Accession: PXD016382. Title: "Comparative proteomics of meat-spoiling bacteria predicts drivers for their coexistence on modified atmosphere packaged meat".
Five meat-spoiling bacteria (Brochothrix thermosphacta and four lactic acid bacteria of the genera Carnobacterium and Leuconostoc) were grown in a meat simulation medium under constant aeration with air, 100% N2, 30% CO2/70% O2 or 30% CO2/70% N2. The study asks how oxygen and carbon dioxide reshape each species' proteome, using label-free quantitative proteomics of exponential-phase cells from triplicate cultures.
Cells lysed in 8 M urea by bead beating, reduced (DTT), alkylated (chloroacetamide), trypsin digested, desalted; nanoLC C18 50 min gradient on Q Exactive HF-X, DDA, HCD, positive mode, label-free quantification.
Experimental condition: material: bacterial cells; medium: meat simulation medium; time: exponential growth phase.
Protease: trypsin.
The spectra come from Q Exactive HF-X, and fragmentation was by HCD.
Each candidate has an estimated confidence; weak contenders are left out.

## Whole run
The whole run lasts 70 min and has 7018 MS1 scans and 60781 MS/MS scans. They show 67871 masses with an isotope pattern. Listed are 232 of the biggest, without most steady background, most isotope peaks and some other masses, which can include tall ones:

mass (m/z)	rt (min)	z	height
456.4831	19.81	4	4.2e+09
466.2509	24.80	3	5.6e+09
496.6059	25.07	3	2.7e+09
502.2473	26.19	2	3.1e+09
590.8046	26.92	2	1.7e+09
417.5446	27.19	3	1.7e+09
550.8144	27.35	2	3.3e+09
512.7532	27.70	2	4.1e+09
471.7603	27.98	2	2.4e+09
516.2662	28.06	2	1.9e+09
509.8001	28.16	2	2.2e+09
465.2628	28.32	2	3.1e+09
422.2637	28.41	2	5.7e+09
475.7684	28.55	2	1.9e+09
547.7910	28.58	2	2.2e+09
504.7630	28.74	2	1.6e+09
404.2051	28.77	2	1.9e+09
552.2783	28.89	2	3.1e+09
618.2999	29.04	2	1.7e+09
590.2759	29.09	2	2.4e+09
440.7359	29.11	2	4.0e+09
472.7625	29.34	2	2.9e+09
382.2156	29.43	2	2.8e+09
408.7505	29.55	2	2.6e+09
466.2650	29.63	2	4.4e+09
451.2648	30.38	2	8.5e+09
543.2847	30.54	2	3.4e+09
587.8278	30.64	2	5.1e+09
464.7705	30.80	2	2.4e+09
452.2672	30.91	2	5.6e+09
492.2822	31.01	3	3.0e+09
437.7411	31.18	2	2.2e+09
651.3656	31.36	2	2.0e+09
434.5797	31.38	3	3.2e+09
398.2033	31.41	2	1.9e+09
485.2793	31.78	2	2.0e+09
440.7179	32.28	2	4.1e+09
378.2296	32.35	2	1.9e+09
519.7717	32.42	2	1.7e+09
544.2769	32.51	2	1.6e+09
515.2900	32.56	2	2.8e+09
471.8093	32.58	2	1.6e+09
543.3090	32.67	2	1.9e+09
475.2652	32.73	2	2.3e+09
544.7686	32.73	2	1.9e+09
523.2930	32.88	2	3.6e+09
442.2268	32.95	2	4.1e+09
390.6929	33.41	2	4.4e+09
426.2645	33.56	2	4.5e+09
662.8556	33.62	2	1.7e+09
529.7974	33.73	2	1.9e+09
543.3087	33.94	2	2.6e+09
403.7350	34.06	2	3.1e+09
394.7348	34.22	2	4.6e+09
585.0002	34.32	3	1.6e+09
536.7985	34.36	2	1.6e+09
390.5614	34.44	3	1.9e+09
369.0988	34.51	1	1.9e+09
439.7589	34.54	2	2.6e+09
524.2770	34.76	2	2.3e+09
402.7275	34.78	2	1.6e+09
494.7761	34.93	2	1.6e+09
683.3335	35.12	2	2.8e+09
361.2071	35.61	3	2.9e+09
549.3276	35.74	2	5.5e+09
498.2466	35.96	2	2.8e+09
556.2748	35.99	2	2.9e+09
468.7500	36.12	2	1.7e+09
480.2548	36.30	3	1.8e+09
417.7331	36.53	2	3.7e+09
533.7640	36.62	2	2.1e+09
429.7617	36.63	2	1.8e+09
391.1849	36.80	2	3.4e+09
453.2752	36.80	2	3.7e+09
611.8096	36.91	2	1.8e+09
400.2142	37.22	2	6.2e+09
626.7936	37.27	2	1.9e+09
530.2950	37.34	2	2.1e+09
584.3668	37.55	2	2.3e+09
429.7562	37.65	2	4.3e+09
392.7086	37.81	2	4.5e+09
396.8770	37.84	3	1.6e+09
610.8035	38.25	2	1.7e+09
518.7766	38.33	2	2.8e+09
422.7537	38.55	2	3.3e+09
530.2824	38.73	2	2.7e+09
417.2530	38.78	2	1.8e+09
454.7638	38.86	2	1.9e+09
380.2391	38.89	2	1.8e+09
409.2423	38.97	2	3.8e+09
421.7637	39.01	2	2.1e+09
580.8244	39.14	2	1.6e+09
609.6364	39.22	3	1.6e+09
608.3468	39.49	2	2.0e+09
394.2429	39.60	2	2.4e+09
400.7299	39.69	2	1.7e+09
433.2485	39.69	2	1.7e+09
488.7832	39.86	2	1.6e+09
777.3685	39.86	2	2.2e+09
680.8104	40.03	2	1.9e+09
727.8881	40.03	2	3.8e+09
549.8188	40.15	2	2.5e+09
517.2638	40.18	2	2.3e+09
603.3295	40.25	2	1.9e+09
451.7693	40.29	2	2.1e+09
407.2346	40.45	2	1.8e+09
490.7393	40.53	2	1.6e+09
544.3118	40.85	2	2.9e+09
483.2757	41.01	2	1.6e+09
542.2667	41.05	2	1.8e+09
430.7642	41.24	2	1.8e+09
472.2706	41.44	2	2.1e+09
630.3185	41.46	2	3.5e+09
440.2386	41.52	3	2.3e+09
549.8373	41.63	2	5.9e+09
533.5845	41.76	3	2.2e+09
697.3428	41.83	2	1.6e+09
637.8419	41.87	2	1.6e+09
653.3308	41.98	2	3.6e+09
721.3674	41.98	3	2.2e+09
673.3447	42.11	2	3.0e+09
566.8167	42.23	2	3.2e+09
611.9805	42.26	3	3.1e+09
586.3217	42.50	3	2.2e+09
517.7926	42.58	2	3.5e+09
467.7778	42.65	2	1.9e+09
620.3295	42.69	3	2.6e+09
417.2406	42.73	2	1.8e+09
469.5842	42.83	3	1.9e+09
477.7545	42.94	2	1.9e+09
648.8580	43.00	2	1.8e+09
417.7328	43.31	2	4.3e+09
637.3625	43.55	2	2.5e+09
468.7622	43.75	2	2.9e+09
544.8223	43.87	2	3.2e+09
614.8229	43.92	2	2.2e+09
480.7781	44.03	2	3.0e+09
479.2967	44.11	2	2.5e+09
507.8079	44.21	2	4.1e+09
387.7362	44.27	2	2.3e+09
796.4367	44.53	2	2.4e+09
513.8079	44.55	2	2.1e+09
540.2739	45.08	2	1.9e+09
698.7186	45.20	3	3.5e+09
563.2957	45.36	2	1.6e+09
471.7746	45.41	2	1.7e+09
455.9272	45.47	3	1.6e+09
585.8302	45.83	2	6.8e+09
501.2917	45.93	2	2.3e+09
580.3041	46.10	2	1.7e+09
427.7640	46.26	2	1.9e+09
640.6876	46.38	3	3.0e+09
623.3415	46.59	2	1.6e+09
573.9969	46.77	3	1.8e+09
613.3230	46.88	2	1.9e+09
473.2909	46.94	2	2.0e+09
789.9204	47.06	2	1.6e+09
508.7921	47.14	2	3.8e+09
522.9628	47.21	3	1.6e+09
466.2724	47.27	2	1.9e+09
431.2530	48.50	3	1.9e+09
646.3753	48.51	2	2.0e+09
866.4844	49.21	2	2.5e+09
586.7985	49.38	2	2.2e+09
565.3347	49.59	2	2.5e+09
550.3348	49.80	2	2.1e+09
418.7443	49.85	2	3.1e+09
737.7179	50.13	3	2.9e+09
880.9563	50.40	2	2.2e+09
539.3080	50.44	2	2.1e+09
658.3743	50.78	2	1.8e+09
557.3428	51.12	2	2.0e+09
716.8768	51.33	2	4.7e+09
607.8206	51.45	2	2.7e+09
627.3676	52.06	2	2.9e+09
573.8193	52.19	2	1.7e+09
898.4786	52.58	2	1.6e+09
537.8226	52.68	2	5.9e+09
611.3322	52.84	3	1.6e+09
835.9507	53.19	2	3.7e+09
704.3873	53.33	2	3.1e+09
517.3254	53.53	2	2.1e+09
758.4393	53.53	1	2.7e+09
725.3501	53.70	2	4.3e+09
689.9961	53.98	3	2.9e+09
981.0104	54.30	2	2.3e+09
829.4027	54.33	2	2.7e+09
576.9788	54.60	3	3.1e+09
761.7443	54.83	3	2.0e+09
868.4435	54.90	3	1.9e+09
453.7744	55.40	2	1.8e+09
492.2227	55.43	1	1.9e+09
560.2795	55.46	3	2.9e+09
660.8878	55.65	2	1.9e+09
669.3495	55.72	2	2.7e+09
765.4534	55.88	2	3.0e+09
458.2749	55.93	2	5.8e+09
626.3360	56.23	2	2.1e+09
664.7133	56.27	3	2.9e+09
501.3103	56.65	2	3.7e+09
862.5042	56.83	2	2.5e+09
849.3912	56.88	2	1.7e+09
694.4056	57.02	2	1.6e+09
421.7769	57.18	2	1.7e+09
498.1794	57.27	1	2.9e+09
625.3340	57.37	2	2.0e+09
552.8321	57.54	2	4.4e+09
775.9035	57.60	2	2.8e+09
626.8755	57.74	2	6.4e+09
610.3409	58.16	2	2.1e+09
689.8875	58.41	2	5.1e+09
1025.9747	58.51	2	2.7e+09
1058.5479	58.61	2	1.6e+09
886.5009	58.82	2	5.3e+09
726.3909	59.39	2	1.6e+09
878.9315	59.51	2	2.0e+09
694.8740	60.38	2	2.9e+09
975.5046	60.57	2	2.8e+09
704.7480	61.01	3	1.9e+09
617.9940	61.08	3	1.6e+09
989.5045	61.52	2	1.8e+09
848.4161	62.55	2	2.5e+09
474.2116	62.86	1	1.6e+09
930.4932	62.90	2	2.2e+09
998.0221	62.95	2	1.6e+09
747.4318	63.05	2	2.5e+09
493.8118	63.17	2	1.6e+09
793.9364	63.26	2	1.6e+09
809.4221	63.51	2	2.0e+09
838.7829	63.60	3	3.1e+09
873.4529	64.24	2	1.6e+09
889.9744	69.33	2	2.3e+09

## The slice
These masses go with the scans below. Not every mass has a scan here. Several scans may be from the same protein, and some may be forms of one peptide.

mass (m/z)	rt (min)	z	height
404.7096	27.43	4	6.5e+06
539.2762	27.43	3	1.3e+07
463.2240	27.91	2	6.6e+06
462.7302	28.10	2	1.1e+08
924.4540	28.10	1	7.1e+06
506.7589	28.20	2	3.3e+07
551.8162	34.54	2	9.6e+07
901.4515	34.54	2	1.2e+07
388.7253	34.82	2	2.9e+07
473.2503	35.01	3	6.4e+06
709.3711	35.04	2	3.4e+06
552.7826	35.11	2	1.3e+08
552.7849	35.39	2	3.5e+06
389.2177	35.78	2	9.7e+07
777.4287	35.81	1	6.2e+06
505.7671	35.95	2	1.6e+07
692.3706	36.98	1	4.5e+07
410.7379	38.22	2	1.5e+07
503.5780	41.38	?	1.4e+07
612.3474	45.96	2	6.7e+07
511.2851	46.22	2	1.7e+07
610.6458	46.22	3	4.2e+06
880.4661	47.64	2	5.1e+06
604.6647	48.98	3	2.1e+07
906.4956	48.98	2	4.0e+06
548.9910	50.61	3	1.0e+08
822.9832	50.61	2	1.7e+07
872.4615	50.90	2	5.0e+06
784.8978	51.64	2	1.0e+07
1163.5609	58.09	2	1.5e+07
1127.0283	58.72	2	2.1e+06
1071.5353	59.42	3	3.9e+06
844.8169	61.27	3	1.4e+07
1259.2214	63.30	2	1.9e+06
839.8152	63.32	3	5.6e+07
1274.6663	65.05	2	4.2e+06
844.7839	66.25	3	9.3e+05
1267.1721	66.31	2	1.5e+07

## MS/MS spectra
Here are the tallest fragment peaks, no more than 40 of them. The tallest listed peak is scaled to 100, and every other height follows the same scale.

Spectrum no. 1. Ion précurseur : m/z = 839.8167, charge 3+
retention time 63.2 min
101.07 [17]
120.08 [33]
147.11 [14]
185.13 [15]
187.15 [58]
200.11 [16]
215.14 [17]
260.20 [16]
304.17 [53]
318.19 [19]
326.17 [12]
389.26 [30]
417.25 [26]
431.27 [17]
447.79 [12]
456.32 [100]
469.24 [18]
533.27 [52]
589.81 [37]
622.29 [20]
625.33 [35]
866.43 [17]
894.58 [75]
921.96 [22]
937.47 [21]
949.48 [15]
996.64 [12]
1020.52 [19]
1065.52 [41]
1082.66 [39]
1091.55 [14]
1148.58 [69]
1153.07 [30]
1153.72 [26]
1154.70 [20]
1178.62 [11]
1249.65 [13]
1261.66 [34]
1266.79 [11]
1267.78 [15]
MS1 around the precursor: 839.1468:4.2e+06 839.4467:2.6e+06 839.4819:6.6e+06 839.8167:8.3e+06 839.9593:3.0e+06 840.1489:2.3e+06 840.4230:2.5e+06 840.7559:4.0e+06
Assigned peaks:
immonium Q 101.07
y1 147.11
int. IA 185.13
int. AQ 200.11
y2 260.20
int. PDL 326.17
y8++ 447.79
y4 456.32
b9++ 469.24
b10++ 533.27
b11++ 589.81
b12++ 625.33
b8 866.43
y8 894.58
b9 937.47
b10 1065.52
y10 1082.66
b11 1178.62
b12 1249.65
y12 1266.79
y12 iso1 1267.78
Matches:
1. LMHAVNEAAQIALASTPDLLPVLK picked at isotope +2 - good
From: DAK2 domain-containing protein (KII88_03830, A0AB35FYT3)

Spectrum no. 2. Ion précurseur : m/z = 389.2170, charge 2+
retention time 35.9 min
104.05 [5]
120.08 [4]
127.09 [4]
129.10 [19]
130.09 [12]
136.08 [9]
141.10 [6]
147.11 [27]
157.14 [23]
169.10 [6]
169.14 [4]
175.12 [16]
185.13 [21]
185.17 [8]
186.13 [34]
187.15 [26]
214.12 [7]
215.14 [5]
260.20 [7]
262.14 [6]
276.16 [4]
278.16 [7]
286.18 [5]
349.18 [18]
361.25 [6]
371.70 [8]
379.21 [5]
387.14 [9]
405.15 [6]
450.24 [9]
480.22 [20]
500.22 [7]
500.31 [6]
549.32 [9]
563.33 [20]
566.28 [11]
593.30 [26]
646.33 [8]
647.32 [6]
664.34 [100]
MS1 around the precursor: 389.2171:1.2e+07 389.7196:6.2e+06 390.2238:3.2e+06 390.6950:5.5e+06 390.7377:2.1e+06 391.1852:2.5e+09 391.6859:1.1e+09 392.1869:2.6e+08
Assigned peaks:
immonium M 104.05
y1-H2O 129.10
y1-NH3 130.09
y1 147.11
y2 260.20
y3 361.25
int. N[Deamidated]GMT 405.15
b5-H2O 500.22
y5 549.32
y6-H2O 646.33
y6-NH3 647.32
y6 664.34
Matches:
1. LN[Deamidated]GMTIK - good
From: DAK2 domain-containing protein (KII88_03830, A0AB35FYT3)

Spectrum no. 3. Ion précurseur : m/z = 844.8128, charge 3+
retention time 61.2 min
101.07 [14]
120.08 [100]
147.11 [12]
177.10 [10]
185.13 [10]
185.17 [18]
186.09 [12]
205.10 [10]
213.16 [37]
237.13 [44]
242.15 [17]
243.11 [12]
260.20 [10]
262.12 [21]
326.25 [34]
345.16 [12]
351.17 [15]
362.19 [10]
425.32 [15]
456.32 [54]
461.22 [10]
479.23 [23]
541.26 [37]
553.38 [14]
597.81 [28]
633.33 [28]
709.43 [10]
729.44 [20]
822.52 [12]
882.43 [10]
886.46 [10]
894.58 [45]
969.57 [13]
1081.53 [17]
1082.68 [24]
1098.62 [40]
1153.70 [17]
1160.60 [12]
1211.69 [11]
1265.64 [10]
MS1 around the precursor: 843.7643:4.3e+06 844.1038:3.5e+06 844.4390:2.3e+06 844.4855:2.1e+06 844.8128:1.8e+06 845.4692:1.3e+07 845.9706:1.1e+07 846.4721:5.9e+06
Assigned peaks:
immonium Q 101.07
y1 147.11
y2 260.20
y4 456.32
b10++ 541.26
b11++ 597.81
b12++ 633.33
b8 882.43
y8 894.58
b10 1081.53
y11 1153.70
b12 1265.64
Matches:
1. LM[Oxidation]HAVNEAAQIALASTPDLLPVLK picked at isotope +1 - good
From: DAK2 domain-containing protein (KII88_03830, A0AB35FYT3)

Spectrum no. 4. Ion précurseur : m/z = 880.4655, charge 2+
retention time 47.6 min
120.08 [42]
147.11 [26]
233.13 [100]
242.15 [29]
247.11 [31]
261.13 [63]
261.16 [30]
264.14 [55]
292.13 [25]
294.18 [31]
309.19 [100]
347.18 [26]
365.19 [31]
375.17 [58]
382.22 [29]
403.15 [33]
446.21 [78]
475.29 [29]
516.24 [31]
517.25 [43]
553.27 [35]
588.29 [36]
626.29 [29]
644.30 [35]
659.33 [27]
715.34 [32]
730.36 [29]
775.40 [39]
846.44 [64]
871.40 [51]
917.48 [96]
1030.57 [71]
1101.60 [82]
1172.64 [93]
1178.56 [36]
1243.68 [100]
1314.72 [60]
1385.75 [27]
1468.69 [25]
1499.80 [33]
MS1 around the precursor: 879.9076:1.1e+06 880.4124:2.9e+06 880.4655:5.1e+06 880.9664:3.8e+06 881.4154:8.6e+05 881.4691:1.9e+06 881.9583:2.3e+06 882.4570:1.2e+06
Assigned peaks:
y1 147.11
a2 233.13
b2 261.13
y2 261.16
a3 347.18
b3 375.17
b4-CH4SO 382.22
b4 446.21
y4 475.29
b5 517.25
b6 588.29
b7 659.33
b8 730.36
y7 775.40
y8 846.44
y9 917.48
y10 1030.57
y11 1101.60
y12 1172.64
y13 1243.68
y14 1314.72
y15 1385.75
y16 1499.80
Matches:
1. M[Oxidation]INAAAAALAANADTINK - firm
From: DAK2 domain-containing protein (KII88_03830, A0AB35FYT3)

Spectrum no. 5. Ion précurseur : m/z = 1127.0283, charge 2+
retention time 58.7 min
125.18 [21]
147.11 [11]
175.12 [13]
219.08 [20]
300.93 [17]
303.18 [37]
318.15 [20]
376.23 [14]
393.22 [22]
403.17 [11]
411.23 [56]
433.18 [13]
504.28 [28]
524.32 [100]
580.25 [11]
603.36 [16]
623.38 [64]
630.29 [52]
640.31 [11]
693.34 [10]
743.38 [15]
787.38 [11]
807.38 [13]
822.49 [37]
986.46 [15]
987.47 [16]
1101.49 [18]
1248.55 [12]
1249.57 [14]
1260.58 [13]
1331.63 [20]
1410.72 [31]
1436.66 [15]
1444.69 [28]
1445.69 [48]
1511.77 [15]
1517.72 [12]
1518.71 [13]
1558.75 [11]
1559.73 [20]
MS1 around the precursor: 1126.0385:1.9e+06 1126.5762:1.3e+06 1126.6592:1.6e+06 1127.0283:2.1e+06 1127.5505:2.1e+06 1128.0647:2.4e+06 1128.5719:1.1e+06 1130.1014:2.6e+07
Assigned peaks:
y1 147.11
y3-H2O 393.22
b4 403.17
y3 411.23
y5 640.31
y6 787.38
y11 1260.58
y12 1331.63
y13 1517.72
y13 iso1 1518.71
Matches:
1. SPAM[Oxidation]ANFWASSDALFNDTYK picked at isotope +1 - fair
2. SPAM[Oxidation]AN[Deamidated]FWASSDALFNDTYK - speculative
Either deamidation, or the instrument picked a heavier isotope.
From: Extracellular solute-binding protein (C122C_0553, A0A9Q3XTF9)

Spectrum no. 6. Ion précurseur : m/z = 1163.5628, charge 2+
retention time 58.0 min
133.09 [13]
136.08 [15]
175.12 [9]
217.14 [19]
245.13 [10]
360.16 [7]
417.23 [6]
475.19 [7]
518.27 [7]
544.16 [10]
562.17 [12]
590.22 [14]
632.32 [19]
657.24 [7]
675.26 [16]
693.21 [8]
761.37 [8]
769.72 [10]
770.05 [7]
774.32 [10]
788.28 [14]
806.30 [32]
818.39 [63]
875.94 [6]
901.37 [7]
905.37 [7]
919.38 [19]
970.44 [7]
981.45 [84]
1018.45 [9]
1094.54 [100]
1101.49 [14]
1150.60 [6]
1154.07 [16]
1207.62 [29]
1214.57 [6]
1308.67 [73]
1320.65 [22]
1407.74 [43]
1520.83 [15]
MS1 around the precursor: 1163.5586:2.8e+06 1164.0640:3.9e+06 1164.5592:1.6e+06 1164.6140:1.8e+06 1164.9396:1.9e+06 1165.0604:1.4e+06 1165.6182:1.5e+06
Assigned peaks:
immonium Y 136.08
a2 217.14
b2 245.13
b3 360.16
b4 475.19
b5 590.22
b7-H2O 788.28
b7 806.30
y7 818.39
b8-H2O 901.37
b8 919.38
y8 981.45
b9 1018.45
y9 1094.54
b10-H2O 1101.49
y10 1207.62
b11-H2O 1214.57
y11 1308.67
y12 1407.74
y13 1520.83
Matches:
1. MIDDDSEIVTIIYGENT[Formyl]NQK - speculative
From: a variant or close relative of DAK2 domain-containing protein (KII88_03830, A0AB35FYT3), if the peptide is right

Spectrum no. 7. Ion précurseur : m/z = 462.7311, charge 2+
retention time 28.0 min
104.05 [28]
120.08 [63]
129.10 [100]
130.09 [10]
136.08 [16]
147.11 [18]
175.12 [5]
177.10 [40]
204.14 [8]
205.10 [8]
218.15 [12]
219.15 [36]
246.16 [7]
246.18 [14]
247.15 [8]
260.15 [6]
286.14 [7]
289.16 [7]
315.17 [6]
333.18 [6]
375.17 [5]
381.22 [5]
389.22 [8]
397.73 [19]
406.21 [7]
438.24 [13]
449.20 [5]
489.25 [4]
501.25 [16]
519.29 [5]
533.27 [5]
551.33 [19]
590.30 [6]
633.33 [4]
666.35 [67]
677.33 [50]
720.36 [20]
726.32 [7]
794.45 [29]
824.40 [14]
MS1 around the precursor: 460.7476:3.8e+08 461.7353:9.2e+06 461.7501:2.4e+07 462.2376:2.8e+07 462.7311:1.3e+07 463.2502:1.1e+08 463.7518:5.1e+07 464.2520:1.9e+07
Assigned peaks:
immonium F 120.08
y1-H2O 129.10
y1-NH3 130.09
y1 147.11
a2 177.10
y2 204.14
b2 205.10
y5++ 260.15
int. VEG 286.14
y3-H2O 315.17
y3 333.18
y5 519.29
y6 633.33
y7 720.36
Matches:
1. GFSNSVEGK - firm
From: DAK2 domain-containing protein (KII88_03830, A0AB35FYT3)

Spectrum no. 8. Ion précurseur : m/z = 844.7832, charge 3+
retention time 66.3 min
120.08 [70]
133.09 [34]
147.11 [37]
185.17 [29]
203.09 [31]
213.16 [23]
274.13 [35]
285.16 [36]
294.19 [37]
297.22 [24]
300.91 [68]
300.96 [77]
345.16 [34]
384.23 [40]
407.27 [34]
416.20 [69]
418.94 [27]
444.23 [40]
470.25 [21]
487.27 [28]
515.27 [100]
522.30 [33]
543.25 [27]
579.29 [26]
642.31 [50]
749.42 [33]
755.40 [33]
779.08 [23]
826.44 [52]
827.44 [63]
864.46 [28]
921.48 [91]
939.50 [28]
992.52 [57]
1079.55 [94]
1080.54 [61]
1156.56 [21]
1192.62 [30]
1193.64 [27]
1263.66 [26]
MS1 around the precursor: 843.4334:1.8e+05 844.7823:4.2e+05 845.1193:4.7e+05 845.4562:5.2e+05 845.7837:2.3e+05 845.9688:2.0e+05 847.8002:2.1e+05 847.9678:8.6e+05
Assigned peaks:
immonium F 120.08
y1 147.11
int. VI-CO 185.17
b2 203.09
int. VI 213.16
b3 274.13
int. AAAA 285.16
y2 294.19
b4 345.16
y3 407.27
b5 416.20
a6 487.27
b6 515.27
y4 522.30
int. PASDTA 543.25
y7 749.42
y8 864.46
y9 921.48
y10 992.52
y11 1079.55
b13 1156.56
y12 1192.62
y13 1263.66
Matches:
1. MAAAAVPASDTAVIAISAGDGVADLFK - firm
From: DAK2 domain-containing protein (KII88_03830, A0AB35FYT3)

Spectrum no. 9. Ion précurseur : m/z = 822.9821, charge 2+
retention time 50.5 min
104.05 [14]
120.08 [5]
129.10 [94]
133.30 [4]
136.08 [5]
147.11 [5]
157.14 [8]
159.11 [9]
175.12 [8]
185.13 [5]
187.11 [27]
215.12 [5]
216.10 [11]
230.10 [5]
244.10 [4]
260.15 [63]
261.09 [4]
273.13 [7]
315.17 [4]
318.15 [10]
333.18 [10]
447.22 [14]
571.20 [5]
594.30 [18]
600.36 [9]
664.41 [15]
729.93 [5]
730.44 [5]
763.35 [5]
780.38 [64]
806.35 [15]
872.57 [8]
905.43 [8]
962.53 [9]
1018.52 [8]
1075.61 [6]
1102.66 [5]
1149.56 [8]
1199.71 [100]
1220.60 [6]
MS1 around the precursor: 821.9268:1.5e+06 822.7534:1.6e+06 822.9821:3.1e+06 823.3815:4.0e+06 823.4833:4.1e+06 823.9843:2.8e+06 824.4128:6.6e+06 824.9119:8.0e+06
Assigned peaks:
immonium M 104.05
a2 159.11
y1 175.12
b2 187.11
b3 318.15
y11++ 600.36
y12++ 664.41
y13++ 729.93
y13++ iso1 730.44
y8 872.57
y10 1102.66
y11 1199.71
Matches:
1. SVMKPTEGTILTVIR - good
From: DAK2 domain-containing protein (KII88_03830, A0AB35FYT3)

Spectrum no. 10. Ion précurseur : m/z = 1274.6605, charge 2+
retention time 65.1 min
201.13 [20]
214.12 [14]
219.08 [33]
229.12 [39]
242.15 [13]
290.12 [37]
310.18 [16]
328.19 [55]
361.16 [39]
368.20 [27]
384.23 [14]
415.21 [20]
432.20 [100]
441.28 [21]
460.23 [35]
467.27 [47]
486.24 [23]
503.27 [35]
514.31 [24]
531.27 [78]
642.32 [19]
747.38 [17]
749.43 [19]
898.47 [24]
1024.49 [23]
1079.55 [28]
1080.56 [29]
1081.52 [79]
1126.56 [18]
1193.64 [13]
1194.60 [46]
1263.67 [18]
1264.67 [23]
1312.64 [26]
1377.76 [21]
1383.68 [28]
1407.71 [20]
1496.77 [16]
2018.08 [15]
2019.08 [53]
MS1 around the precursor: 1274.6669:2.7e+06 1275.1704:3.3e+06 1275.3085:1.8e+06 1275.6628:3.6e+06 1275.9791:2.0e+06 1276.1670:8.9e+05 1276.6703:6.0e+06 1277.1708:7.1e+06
Against scan 8, the neutral mass is about 15.98 Da heavier. Recurring here: scan 8's y7, y11 and y13.
Assigned peaks:
int. AAA 214.12
b2 219.08
int. AAV 242.15
b3 290.12
b4 361.16
b5-CH4SO 368.20
b5 432.20
b6-CH4SO 467.27
a6 503.27
b6 531.27
y7 749.43
y11 1079.55
y11 iso1 1080.56
y13 1263.67
y13 iso1 1264.67
y21 2018.08
Matches:
1. M[Oxidation]AAAAVPASDTAVIAISAGDGVADLFK - good
From: DAK2 domain-containing protein (KII88_03830, A0AB35FYT3)

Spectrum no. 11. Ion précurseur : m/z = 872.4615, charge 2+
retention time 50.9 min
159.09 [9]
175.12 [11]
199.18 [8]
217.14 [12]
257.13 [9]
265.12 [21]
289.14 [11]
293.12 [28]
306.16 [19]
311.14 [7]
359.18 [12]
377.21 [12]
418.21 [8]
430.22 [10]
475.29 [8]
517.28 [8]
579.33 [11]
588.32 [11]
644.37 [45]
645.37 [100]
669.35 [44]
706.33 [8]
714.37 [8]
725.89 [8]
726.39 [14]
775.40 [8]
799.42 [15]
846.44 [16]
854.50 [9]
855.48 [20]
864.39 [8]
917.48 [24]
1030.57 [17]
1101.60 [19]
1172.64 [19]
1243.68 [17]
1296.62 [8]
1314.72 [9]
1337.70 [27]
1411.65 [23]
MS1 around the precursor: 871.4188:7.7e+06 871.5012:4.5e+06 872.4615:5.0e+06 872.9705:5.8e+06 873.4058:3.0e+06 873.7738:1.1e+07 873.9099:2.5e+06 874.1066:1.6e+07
Relative to scan 4, this peptide measures about 16.01 Da lighter. Recurring here: scan 4's y7, y8, y9, y10, y11, y12, y13 and y14. Shifted by that mass: that scan's b8 to 714.37.
Assigned peaks:
a2 217.14
int. NAA 257.13
b3 359.18
b4 430.22
y4 475.29
b8 714.37
y7 775.40
y8 846.44
y9 917.48
y10 1030.57
y11 1101.60
y12 1172.64
y13 1243.68
y14 1314.72
Matches:
1. MINAAAAALAANADTINK - good
From: DAK2 domain-containing protein (KII88_03830, A0AB35FYT3)

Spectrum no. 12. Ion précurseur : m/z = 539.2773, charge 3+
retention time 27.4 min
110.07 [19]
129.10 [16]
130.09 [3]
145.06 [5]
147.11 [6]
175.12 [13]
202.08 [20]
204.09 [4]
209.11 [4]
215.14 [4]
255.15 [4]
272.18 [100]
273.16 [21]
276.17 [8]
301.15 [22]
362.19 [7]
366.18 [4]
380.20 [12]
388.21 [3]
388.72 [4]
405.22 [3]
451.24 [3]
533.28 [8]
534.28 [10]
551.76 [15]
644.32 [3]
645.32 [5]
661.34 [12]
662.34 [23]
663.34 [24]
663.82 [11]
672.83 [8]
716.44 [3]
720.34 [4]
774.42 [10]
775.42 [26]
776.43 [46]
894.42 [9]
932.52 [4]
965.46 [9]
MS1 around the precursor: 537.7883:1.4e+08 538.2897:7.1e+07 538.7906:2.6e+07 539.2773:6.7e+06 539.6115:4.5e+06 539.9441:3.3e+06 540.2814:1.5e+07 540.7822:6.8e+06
Assigned peaks:
immonium H 110.07
y1 175.12
a2 215.14
y2-NH3 255.15
y2 272.18
b3-H2O 362.19
int. HLD 366.18
b3 380.20
b4 451.24
precursor-H2O+++ 533.28
b13-H2O++ 663.82
b13++ 672.83
Matches:
1. ELHAGAQANSHLDPR - good
From: DAK2 domain-containing protein (KII88_03830, A0AB35FYT3)
Probable co-eluting peptide: SGGVIQQETR (2+), giving b2 145.06, b3 202.08, y2 276.17, b4 301.15, y3 405.22, y5 661.34, y6 774.42

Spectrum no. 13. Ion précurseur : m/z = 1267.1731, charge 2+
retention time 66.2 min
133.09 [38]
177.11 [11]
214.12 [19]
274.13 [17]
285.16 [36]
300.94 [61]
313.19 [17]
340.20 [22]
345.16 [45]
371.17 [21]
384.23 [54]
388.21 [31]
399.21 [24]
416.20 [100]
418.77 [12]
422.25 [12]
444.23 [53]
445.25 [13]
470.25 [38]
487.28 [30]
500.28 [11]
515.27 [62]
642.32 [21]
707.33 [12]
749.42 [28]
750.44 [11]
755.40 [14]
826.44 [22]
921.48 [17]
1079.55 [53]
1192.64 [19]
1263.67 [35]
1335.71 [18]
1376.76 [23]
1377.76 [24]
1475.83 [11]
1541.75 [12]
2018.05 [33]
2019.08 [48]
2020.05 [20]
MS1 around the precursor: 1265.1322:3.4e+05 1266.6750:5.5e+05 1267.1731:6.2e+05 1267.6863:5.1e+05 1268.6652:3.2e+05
Assigned peaks:
int. AAA 214.12
b3 274.13
int. AAAA 285.16
int. AAAV 313.19
b4 345.16
a5 388.21
b5 416.20
a6 487.28
b6 515.27
y7 749.42
y9 921.48
y11 1079.55
y12 1192.64
y13 1263.67
y14 1376.76
y14 iso1 1377.76
y15 1475.83
y21 2018.05
Matches:
1. MAAAAVPASDTAVIAISAGDGVADLFK picked at isotope +1 - good
From: DAK2 domain-containing protein (KII88_03830, A0AB35FYT3)

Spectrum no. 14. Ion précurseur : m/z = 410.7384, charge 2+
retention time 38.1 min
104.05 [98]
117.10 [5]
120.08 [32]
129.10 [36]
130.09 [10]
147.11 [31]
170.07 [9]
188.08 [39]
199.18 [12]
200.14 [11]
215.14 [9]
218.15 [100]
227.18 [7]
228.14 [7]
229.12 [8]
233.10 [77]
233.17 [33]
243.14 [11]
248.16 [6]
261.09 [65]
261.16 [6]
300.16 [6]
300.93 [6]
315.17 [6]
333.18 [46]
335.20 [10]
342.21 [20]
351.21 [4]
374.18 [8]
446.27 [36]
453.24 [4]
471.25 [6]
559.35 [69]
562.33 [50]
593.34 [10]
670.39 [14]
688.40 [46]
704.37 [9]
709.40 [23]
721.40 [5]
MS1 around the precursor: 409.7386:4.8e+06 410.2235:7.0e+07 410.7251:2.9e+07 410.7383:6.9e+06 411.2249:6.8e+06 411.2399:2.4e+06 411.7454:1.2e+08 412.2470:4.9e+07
Assigned peaks:
immonium F 120.08
y1-H2O 129.10
y1-NH3 130.09
y1 147.11
a2 200.14
b2 228.14
y3 351.21
b4-NH3 453.24
y5 593.34
y6-NH3 704.37
y6 721.40
Matches:
1. VQELGFK - good
From: Extracellular solute-binding protein (C122C_0553, A0A9Q3XTF9)

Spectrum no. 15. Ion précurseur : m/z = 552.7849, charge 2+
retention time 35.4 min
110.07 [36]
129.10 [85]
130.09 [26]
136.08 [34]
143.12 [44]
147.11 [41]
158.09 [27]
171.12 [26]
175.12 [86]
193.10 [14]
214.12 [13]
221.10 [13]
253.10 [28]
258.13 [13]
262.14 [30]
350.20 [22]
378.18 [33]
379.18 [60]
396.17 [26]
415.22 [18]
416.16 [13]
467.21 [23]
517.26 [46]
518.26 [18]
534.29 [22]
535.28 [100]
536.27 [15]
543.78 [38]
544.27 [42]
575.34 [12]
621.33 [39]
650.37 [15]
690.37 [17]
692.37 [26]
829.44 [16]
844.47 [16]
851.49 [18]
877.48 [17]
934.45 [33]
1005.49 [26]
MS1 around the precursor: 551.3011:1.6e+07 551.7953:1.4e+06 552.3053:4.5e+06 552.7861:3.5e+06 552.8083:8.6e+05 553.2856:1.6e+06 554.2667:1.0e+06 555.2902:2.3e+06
Assigned peaks:
immonium H 110.07
y1-H2O 129.10
y1-NH3 130.09
immonium Y 136.08
y1 147.11
b2-H2O 258.13
y2 262.14
b3-NH3 396.17
y7++ 415.22
b4-NH3 467.21
precursor-H2O++ 543.78
precursor-NH3++ 544.27
y5 621.33
y6 692.37
y7 829.44
Matches:
1. QFHAPYVDK - good
From: Similar to glutathione reductase (C122C_1050, A0ABM9V4M6)

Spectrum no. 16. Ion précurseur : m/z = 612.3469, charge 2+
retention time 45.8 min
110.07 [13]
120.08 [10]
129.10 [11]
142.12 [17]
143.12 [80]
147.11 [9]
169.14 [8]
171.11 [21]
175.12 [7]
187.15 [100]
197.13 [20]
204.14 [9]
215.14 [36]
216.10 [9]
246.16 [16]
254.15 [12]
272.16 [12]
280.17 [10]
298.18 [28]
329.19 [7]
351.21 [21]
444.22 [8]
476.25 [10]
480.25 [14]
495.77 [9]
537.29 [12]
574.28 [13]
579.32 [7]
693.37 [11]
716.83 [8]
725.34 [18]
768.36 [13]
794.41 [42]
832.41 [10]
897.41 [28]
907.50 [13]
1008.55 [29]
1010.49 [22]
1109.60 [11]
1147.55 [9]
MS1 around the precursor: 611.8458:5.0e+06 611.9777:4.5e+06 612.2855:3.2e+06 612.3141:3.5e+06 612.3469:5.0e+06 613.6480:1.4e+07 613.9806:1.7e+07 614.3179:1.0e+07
Assigned peaks:
immonium F 120.08
y1-H2O 129.10
y1 147.11
a2 187.15
b2-H2O 197.13
y2 204.14
b2 215.14
int. TN 216.10
b3-H2O 298.18
int. ITN 329.19
y3 351.21
int. TNVE 444.22
y4 480.25
y9-H2O++ 495.77
y5 579.32
y6 693.37
y7 794.41
y8 907.50
y9 1008.55
y10 1109.60
Matches:
1. ITTITNVEFGK picked at isotope +1 - firm
From: DAK2 domain-containing protein (KII88_03830, A0AB35FYT3)

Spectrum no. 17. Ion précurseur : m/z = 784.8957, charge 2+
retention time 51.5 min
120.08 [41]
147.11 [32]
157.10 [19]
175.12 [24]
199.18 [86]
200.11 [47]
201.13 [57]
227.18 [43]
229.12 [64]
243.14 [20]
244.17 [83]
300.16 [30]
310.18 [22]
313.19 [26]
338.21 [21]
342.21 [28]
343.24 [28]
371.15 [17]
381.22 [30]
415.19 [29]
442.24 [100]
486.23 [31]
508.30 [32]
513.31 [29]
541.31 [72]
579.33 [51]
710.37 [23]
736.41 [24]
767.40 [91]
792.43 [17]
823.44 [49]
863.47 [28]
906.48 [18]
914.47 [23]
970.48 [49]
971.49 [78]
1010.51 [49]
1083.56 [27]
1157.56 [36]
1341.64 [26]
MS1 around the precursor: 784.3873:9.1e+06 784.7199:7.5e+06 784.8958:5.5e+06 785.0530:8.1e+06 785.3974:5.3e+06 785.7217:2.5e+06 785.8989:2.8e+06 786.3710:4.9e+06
Assigned peaks:
y1 147.11
a2 201.13
b2 229.12
b3 300.16
y2 310.18
y3 381.22
b4 415.19
b5 486.23
y7 736.41
y8 823.44
y9-CH4SO 906.48
y9 970.48
y10 1083.56
Matches:
1. DLADALM[Oxidation]SGAQVAYK - firm
From: DAK2 domain-containing protein (KII88_03830, A0AB35FYT3)

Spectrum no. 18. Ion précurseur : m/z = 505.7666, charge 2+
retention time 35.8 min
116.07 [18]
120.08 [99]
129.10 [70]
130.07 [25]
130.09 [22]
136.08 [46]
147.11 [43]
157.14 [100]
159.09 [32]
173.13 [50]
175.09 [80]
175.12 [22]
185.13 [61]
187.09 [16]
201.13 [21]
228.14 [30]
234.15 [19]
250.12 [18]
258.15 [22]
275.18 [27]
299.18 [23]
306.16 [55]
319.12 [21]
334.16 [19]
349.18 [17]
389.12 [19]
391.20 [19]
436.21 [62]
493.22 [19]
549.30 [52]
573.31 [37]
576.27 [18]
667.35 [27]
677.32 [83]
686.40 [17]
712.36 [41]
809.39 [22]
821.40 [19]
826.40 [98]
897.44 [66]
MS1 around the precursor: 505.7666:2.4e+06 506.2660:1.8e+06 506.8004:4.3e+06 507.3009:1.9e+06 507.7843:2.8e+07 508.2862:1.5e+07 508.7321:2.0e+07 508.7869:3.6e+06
Assigned peaks:
y1-H2O 129.10
y1-NH3 130.09
immonium Y 136.08
y1 147.11
a2 157.14
int. LS-CO 173.13
b2 185.13
int. LS 201.13
b3 299.18
y3 349.18
int. NYL 391.20
y4 436.21
y5 549.30
y6 712.36
y7 826.40
y8 897.44
Matches:
1. LANYLSSDK - firm
From: Extracellular solute-binding protein (C122C_0553, A0A9Q3XTF9)

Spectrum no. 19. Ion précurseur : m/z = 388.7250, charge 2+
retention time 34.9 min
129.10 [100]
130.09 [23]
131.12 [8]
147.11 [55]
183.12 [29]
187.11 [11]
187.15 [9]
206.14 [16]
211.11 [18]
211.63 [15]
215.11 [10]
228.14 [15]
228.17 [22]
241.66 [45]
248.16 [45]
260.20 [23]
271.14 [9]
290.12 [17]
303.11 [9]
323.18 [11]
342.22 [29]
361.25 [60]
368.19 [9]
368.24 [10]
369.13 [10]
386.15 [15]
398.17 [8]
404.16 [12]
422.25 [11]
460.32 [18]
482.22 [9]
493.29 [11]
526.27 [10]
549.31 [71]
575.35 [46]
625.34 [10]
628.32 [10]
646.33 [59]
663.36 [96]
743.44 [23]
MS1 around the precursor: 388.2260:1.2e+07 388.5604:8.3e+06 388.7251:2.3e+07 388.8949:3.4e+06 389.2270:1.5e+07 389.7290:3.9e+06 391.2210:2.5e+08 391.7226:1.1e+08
Against scan 2, the neutral mass is about 0.98 Da lighter. Recurring here: scan 2's y1, y2, y3 and y5. Moved by the same mass: scan 2's y6 to 663.36.
Assigned peaks:
y1-H2O 129.10
y1-NH3 130.09
y1 147.11
b2-NH3 211.11
b2 228.14
y2 260.20
int. GMT 290.12
int. NGM 303.11
y6-H2O++ 323.18
y3 361.25
int. NGMT 404.16
y5 549.31
y6-NH3 646.33
y6 663.36
Matches:
1. LNGMTIK - firm
From: DAK2 domain-containing protein (KII88_03830, A0AB35FYT3)

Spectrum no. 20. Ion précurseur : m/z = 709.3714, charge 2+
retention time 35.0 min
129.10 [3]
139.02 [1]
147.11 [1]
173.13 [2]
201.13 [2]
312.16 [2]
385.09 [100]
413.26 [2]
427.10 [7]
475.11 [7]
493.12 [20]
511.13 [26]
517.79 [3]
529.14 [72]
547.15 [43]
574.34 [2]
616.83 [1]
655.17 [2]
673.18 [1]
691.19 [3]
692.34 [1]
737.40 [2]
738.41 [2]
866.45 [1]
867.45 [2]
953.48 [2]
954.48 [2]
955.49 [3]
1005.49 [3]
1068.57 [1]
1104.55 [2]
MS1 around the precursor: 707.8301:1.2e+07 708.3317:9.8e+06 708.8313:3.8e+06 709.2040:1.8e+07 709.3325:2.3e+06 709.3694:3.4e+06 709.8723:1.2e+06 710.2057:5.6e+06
Assigned peaks:
y1-H2O 129.10
y1 147.11
b4 413.26
y11++ 616.83
y9 1005.49
y10 1104.55
Matches:
1. ANKVADETDDLVK - good
From: DAK2 domain-containing protein (KII88_03830, A0AB35FYT3)

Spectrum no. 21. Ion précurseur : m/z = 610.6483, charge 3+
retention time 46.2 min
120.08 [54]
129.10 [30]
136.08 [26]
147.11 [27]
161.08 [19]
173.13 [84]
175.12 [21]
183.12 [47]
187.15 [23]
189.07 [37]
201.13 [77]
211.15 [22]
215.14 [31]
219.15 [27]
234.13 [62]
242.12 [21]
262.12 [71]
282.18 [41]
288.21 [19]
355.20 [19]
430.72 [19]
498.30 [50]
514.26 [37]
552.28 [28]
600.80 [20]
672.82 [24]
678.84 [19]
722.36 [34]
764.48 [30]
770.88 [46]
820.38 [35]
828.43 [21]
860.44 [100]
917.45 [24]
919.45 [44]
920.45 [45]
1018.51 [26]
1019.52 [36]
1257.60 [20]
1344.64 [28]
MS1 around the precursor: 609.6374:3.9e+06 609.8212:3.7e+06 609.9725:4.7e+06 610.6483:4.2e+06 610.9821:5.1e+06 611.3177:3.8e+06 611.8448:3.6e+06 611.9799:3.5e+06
Assigned peaks:
y1-H2O 129.10
immonium Y 136.08
y1 147.11
a2 173.13
b2-H2O 183.12
b2 201.13
int. SGP 242.12
b4-H2O 355.20
y9++ 600.80
y11++ 672.82
y13-H2O++ 770.88
y7 917.45
y10 1257.60
y11 1344.64
Matches:
1. ISATLSGPWSYNDYKK - good
From: Extracellular solute-binding protein (C122C_0553, A0A9Q3XTF9)

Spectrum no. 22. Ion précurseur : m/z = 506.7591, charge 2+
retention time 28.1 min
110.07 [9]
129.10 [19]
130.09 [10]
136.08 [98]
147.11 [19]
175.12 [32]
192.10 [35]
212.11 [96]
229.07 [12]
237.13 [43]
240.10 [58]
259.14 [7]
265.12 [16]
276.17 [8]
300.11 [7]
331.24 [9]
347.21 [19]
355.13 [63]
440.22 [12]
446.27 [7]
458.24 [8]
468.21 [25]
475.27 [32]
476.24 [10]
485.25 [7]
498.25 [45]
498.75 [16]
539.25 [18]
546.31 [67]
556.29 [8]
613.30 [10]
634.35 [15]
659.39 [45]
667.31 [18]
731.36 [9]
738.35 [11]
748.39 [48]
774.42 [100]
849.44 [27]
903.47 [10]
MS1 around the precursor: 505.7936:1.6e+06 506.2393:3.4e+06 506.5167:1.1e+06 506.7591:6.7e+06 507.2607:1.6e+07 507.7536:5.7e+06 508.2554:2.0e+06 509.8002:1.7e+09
Assigned peaks:
y1-H2O 129.10
y1-NH3 130.09
immonium Y 136.08
y1 147.11
a2 237.13
b2 265.12
y3 331.24
y4 446.27
y6 634.35
y7-NH3 731.36
y7 748.39
y8 849.44
Matches:
1. YTNSTDALK - firm
From: Extracellular solute-binding protein (C122C_0553, A0A9Q3XTF9)

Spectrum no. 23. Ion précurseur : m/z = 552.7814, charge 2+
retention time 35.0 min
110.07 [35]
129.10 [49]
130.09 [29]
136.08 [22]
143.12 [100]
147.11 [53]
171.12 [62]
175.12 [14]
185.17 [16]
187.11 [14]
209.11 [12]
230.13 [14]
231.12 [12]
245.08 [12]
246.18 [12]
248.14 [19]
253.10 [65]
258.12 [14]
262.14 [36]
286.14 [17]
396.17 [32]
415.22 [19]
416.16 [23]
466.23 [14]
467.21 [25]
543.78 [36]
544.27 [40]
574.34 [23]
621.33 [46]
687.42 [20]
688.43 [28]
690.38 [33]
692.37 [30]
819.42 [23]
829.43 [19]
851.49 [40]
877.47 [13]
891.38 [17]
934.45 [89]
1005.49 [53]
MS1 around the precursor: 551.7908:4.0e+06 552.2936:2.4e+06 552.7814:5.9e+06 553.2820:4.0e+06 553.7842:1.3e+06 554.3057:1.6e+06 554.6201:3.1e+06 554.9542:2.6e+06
Assigned peaks:
y1-H2O 129.10
y1-NH3 130.09
a2 143.12
y1 147.11
b2 171.12
int. DE 245.08
y2 246.18
b3 286.14
precursor-H2O++ 543.78
precursor-NH3++ 544.27
y6 690.38
y7 819.42
y8 934.45
y9 1005.49
Matches:
1. VADETDDLVK - firm
From: DAK2 domain-containing protein (KII88_03830, A0AB35FYT3)

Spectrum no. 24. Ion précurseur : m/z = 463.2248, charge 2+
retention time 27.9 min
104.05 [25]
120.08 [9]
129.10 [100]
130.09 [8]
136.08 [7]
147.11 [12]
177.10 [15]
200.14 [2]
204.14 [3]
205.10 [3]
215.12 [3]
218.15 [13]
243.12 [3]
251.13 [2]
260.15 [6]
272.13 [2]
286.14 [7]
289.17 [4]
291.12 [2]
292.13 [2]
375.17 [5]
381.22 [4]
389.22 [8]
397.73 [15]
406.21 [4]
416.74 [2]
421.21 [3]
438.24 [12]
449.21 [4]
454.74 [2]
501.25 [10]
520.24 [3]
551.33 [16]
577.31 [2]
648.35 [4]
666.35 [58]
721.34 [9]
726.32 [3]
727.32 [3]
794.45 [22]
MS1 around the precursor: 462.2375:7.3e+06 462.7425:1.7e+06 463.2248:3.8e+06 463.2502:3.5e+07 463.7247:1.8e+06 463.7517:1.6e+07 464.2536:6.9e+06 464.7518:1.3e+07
Relative to scan 7, the neutral mass is about 0.99 Da heavier. Shared peaks include scan 7's b2, y1, y2 and y5++. Moved by the same mass: that scan's y7 to 721.34.
Assigned peaks:
immonium F 120.08
y1-H2O 129.10
y1-NH3 130.09
y1 147.11
a2 177.10
y2 204.14
b2 205.10
y5++ 260.15
b3 292.13
y7 721.34
Matches:
1. GFSN[Deamidated]SVEGK - tentative
From: DAK2 domain-containing protein (KII88_03830, A0AB35FYT3), if the peptide is right

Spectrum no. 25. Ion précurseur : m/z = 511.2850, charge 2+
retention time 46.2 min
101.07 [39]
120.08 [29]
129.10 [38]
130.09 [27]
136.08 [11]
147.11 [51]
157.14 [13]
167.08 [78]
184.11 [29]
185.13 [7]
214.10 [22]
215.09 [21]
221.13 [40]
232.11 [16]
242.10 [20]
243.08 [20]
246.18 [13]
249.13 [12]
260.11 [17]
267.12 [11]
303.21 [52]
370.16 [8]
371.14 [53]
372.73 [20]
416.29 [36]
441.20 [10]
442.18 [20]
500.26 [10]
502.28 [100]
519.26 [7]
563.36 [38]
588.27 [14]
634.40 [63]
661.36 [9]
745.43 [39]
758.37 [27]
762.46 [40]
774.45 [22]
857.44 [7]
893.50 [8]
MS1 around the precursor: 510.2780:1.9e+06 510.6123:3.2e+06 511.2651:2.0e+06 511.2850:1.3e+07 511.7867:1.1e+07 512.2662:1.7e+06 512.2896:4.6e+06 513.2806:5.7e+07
Assigned peaks:
a1 101.07
immonium F 120.08
y1-H2O 129.10
y1-NH3 130.09
y1 147.11
a2 232.11
b2-H2O 242.10
b2-NH3 243.08
y2 246.18
b2 260.11
y3 303.21
b3-H2O 370.16
b3-NH3 371.14
y4 416.29
b4-H2O 441.20
b4-NH3 442.18
precursor-H2O++ 502.28
y5 563.36
b5-H2O 588.27
y6 634.40
y7-NH3 745.43
b7-H2O 758.37
y7 762.46
b8-H2O 857.44
y8 893.50
Matches:
1. QMQAFLGVK - firm
From: Extracellular solute-binding protein (C122C_0553, A0A9Q3XTF9)

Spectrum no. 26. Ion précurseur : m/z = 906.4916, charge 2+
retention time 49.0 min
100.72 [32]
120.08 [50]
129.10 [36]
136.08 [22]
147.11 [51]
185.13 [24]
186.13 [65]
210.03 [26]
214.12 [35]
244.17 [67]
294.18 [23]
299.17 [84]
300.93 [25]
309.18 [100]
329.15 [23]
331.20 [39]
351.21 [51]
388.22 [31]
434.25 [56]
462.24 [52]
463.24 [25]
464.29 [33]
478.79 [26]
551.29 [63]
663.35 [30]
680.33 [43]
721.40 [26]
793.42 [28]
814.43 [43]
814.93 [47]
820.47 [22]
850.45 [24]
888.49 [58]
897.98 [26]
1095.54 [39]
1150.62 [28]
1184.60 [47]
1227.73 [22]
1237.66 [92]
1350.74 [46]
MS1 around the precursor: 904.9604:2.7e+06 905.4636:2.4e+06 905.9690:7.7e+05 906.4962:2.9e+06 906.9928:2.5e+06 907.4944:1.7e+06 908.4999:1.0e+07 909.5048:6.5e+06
Compared with scan 18, the neutral mass is about 801.45 Da heavier. The peaks in common include that scan's b2, b3 and y1. Moved by the same mass: that scan's y3 to 1150.62 (y10 here), y4 to 1237.66 (y11 here), y5 to 1350.74 (y12 here).
Assigned peaks:
immonium F 120.08
y1-H2O 129.10
immonium Y 136.08
y1 147.11
b2 185.13
y2 294.18
b3 299.17
y3 351.21
a4 434.25
b4 462.24
y4 464.29
y6 721.40
y14++ 814.43
y14++ iso1 814.93
y7 820.47
precursor-NH3++ 897.98
y10 1150.62
y11 1237.66
y12 1350.74
Matches:
1. LANYLSSDKVQELGFK - firm
From: Extracellular solute-binding protein (C122C_0553, A0A9Q3XTF9)

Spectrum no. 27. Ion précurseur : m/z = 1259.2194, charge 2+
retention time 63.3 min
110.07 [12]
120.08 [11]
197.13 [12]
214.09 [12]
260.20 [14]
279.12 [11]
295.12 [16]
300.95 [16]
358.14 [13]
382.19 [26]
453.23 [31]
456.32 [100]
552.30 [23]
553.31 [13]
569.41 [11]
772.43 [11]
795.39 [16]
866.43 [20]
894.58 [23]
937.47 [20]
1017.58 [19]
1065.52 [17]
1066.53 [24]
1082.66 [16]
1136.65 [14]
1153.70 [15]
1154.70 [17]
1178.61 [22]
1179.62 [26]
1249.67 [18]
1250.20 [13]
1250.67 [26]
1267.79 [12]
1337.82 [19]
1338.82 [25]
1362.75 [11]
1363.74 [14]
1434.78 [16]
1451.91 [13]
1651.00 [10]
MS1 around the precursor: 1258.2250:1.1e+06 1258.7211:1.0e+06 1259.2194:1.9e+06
Assigned peaks:
immonium H 110.07
int. PV 197.13
y2 260.20
b3 382.19
b4 453.23
y4 456.32
b5 552.30
y5 569.41
b7 795.39
b8 866.43
y8 894.58
b9 937.47
b10 1065.52
b10 iso1 1066.53
y10 1082.66
y11 1153.70
y11 iso1 1154.70
b11 1178.61
b11 iso1 1179.62
y13 1337.82
y13 iso1 1338.82
Matches:
1. LMHAVNEAAQIALASTPDLLPVLK picked at isotope +2 - firm
From: DAK2 domain-containing protein (KII88_03830, A0AB35FYT3)

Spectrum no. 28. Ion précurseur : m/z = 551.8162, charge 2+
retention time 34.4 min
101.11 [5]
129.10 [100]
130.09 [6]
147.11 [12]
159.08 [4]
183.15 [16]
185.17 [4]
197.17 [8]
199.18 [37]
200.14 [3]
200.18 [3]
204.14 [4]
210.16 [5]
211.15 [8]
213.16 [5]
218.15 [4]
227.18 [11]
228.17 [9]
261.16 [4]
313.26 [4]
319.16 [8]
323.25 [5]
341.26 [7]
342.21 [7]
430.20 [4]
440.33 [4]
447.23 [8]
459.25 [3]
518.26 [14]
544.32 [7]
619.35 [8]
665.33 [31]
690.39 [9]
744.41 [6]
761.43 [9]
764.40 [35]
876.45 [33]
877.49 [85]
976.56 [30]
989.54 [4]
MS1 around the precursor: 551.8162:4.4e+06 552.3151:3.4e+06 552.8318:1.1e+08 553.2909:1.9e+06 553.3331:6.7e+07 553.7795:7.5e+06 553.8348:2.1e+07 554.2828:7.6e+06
Assigned peaks:
immonium K 101.11
y1-H2O 129.10
y1-NH3 130.09
y1 147.11
a2 199.18
y2-H2O 200.14
y2 218.15
b2 227.18
b3 342.21
y6 619.35
y7 690.39
y8 761.43
y9 876.45
y10 989.54
Matches:
1. LLDAASQSVAK - firm
From: a variant or close relative of DAK2 domain-containing protein (KII88_03830, A0AB35FYT3)

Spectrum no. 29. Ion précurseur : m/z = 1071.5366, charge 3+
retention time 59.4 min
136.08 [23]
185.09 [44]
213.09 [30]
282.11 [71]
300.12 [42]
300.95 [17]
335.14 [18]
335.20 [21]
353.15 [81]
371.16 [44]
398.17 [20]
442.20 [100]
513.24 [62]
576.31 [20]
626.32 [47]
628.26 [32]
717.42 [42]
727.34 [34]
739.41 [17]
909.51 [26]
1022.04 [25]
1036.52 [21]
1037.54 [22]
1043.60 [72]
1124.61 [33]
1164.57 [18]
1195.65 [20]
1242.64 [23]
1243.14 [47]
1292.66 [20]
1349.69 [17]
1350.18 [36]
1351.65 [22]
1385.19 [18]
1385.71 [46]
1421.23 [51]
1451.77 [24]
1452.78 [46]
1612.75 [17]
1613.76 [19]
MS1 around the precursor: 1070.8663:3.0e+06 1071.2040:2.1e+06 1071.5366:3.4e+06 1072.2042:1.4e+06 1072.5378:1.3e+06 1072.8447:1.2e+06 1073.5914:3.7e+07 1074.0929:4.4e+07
Assigned peaks:
immonium Y 136.08
a2 185.09
b2 213.09
b3-H2O 282.11
b3 300.12
y3 335.20
b4-H2O 353.15
b4 371.16
b5 442.20
b6 513.24
y5 626.32
b7 628.26
b8 727.34
y6 739.41
y8 909.51
y19++ 1022.04
y10 1124.61
y11 1195.65
y22++ 1242.64
y22++ iso1 1243.14
y24++ 1349.69
y24++ iso1 1350.18
y25++ 1385.19
y14 1452.78
Matches:
1. DPSAAADVFM[Oxidation]FPHDQIGSLASQGLIYQSTK picked at isotope +2 - firm
From: Extracellular solute-binding protein (C122C_0553, A0A9Q3XTF9)

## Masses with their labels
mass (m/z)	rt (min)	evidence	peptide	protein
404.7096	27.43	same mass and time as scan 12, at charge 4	ELHAGAQANSHLDPR	DAK2 domain-containing protein (A0AB35FYT3)
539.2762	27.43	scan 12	ELHAGAQANSHLDPR	DAK2 domain-containing protein (A0AB35FYT3)
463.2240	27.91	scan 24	GFSN[Deamidated]SVEGK (uncertain)	DAK2 domain-containing protein (A0AB35FYT3), if the peptide is right
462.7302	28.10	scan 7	GFSNSVEGK	DAK2 domain-containing protein (A0AB35FYT3)
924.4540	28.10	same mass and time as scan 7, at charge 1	GFSNSVEGK	DAK2 domain-containing protein (A0AB35FYT3)
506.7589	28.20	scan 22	YTNSTDALK	Extracellular solute-binding protein (A0A9Q3XTF9)
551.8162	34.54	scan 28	LLDAASQSVAK	a variant or close relative of DAK2 domain-containing protein (A0AB35FYT3)
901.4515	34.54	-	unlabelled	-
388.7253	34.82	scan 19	LNGMTIK	DAK2 domain-containing protein (A0AB35FYT3)
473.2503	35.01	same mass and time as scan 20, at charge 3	ANKVADETDDLVK	DAK2 domain-containing protein (A0AB35FYT3)
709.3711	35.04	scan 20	ANKVADETDDLVK	DAK2 domain-containing protein (A0AB35FYT3)
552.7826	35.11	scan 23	VADETDDLVK	DAK2 domain-containing protein (A0AB35FYT3)
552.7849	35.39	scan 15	QFHAPYVDK	Similar to glutathione reductase (A0ABM9V4M6)
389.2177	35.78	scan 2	LN[Deamidated]GMTIK	DAK2 domain-containing protein (A0AB35FYT3)
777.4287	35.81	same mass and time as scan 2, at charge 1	LN[Deamidated]GMTIK	DAK2 domain-containing protein (A0AB35FYT3)
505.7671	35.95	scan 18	LANYLSSDK	Extracellular solute-binding protein (A0A9Q3XTF9)
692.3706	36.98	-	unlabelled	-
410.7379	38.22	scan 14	VQELGFK	Extracellular solute-binding protein (A0A9Q3XTF9)
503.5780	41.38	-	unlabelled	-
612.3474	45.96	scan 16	ITTITNVEFGK picked at isotope +1	DAK2 domain-containing protein (A0AB35FYT3)
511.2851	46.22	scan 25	QMQAFLGVK	Extracellular solute-binding protein (A0A9Q3XTF9)
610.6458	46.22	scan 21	ISATLSGPWSYNDYKK	Extracellular solute-binding protein (A0A9Q3XTF9)
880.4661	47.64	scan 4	M[Oxidation]INAAAAALAANADTINK	DAK2 domain-containing protein (A0AB35FYT3)
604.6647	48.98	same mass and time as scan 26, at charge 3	LANYLSSDKVQELGFK	Extracellular solute-binding protein (A0A9Q3XTF9)
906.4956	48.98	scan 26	LANYLSSDKVQELGFK	Extracellular solute-binding protein (A0A9Q3XTF9)
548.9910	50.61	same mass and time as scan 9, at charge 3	SVMKPTEGTILTVIR	DAK2 domain-containing protein (A0AB35FYT3)
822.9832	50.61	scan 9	SVMKPTEGTILTVIR	DAK2 domain-containing protein (A0AB35FYT3)
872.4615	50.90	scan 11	MINAAAAALAANADTINK	DAK2 domain-containing protein (A0AB35FYT3)
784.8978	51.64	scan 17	DLADALM[Oxidation]SGAQVAYK	DAK2 domain-containing protein (A0AB35FYT3)
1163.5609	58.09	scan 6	MIDDDSEIVTIIYGENT[Formyl]NQK (only a guess)	a variant or close relative of DAK2 domain-containing protein (A0AB35FYT3), if the peptide is right
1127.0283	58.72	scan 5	SPAM[Oxidation]ANFWASSDALFNDTYK picked at isotope +1 (uncertain)	Extracellular solute-binding protein (A0A9Q3XTF9)
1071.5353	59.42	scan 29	DPSAAADVFM[Oxidation]FPHDQIGSLASQGLIYQSTK picked at isotope +2	Extracellular solute-binding protein (A0A9Q3XTF9)
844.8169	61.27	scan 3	LM[Oxidation]HAVNEAAQIALASTPDLLPVLK picked at isotope +1	DAK2 domain-containing protein (A0AB35FYT3)
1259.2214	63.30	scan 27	LMHAVNEAAQIALASTPDLLPVLK picked at isotope +2	DAK2 domain-containing protein (A0AB35FYT3)
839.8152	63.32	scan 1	LMHAVNEAAQIALASTPDLLPVLK picked at isotope +2	DAK2 domain-containing protein (A0AB35FYT3)
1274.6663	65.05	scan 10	M[Oxidation]AAAAVPASDTAVIAISAGDGVADLFK	DAK2 domain-containing protein (A0AB35FYT3)
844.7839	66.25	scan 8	MAAAAVPASDTAVIAISAGDGVADLFK	DAK2 domain-containing protein (A0AB35FYT3)
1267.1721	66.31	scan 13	MAAAAVPASDTAVIAISAGDGVADLFK picked at isotope +1	DAK2 domain-containing protein (A0AB35FYT3)

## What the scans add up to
- Scans 1, 2, 3, 4, 7, 8, 9, 10, 11, 12, 13, 16, 17, 19, 20, 23, 27 and 28: 12 peptides of DAK2 domain-containing protein (KII88_03830, A0AB35FYT3) or of its close relatives. Scans 6 and 24 may belong here too.
- Scans 5, 14, 18, 21, 22, 25, 26 and 29: 8 peptides of Extracellular solute-binding protein (C122C_0553, A0A9Q3XTF9). These scans cover residues 74-82, 87-116, 249-264, 286-294, 311-326 and 367-386 of its 410 residues.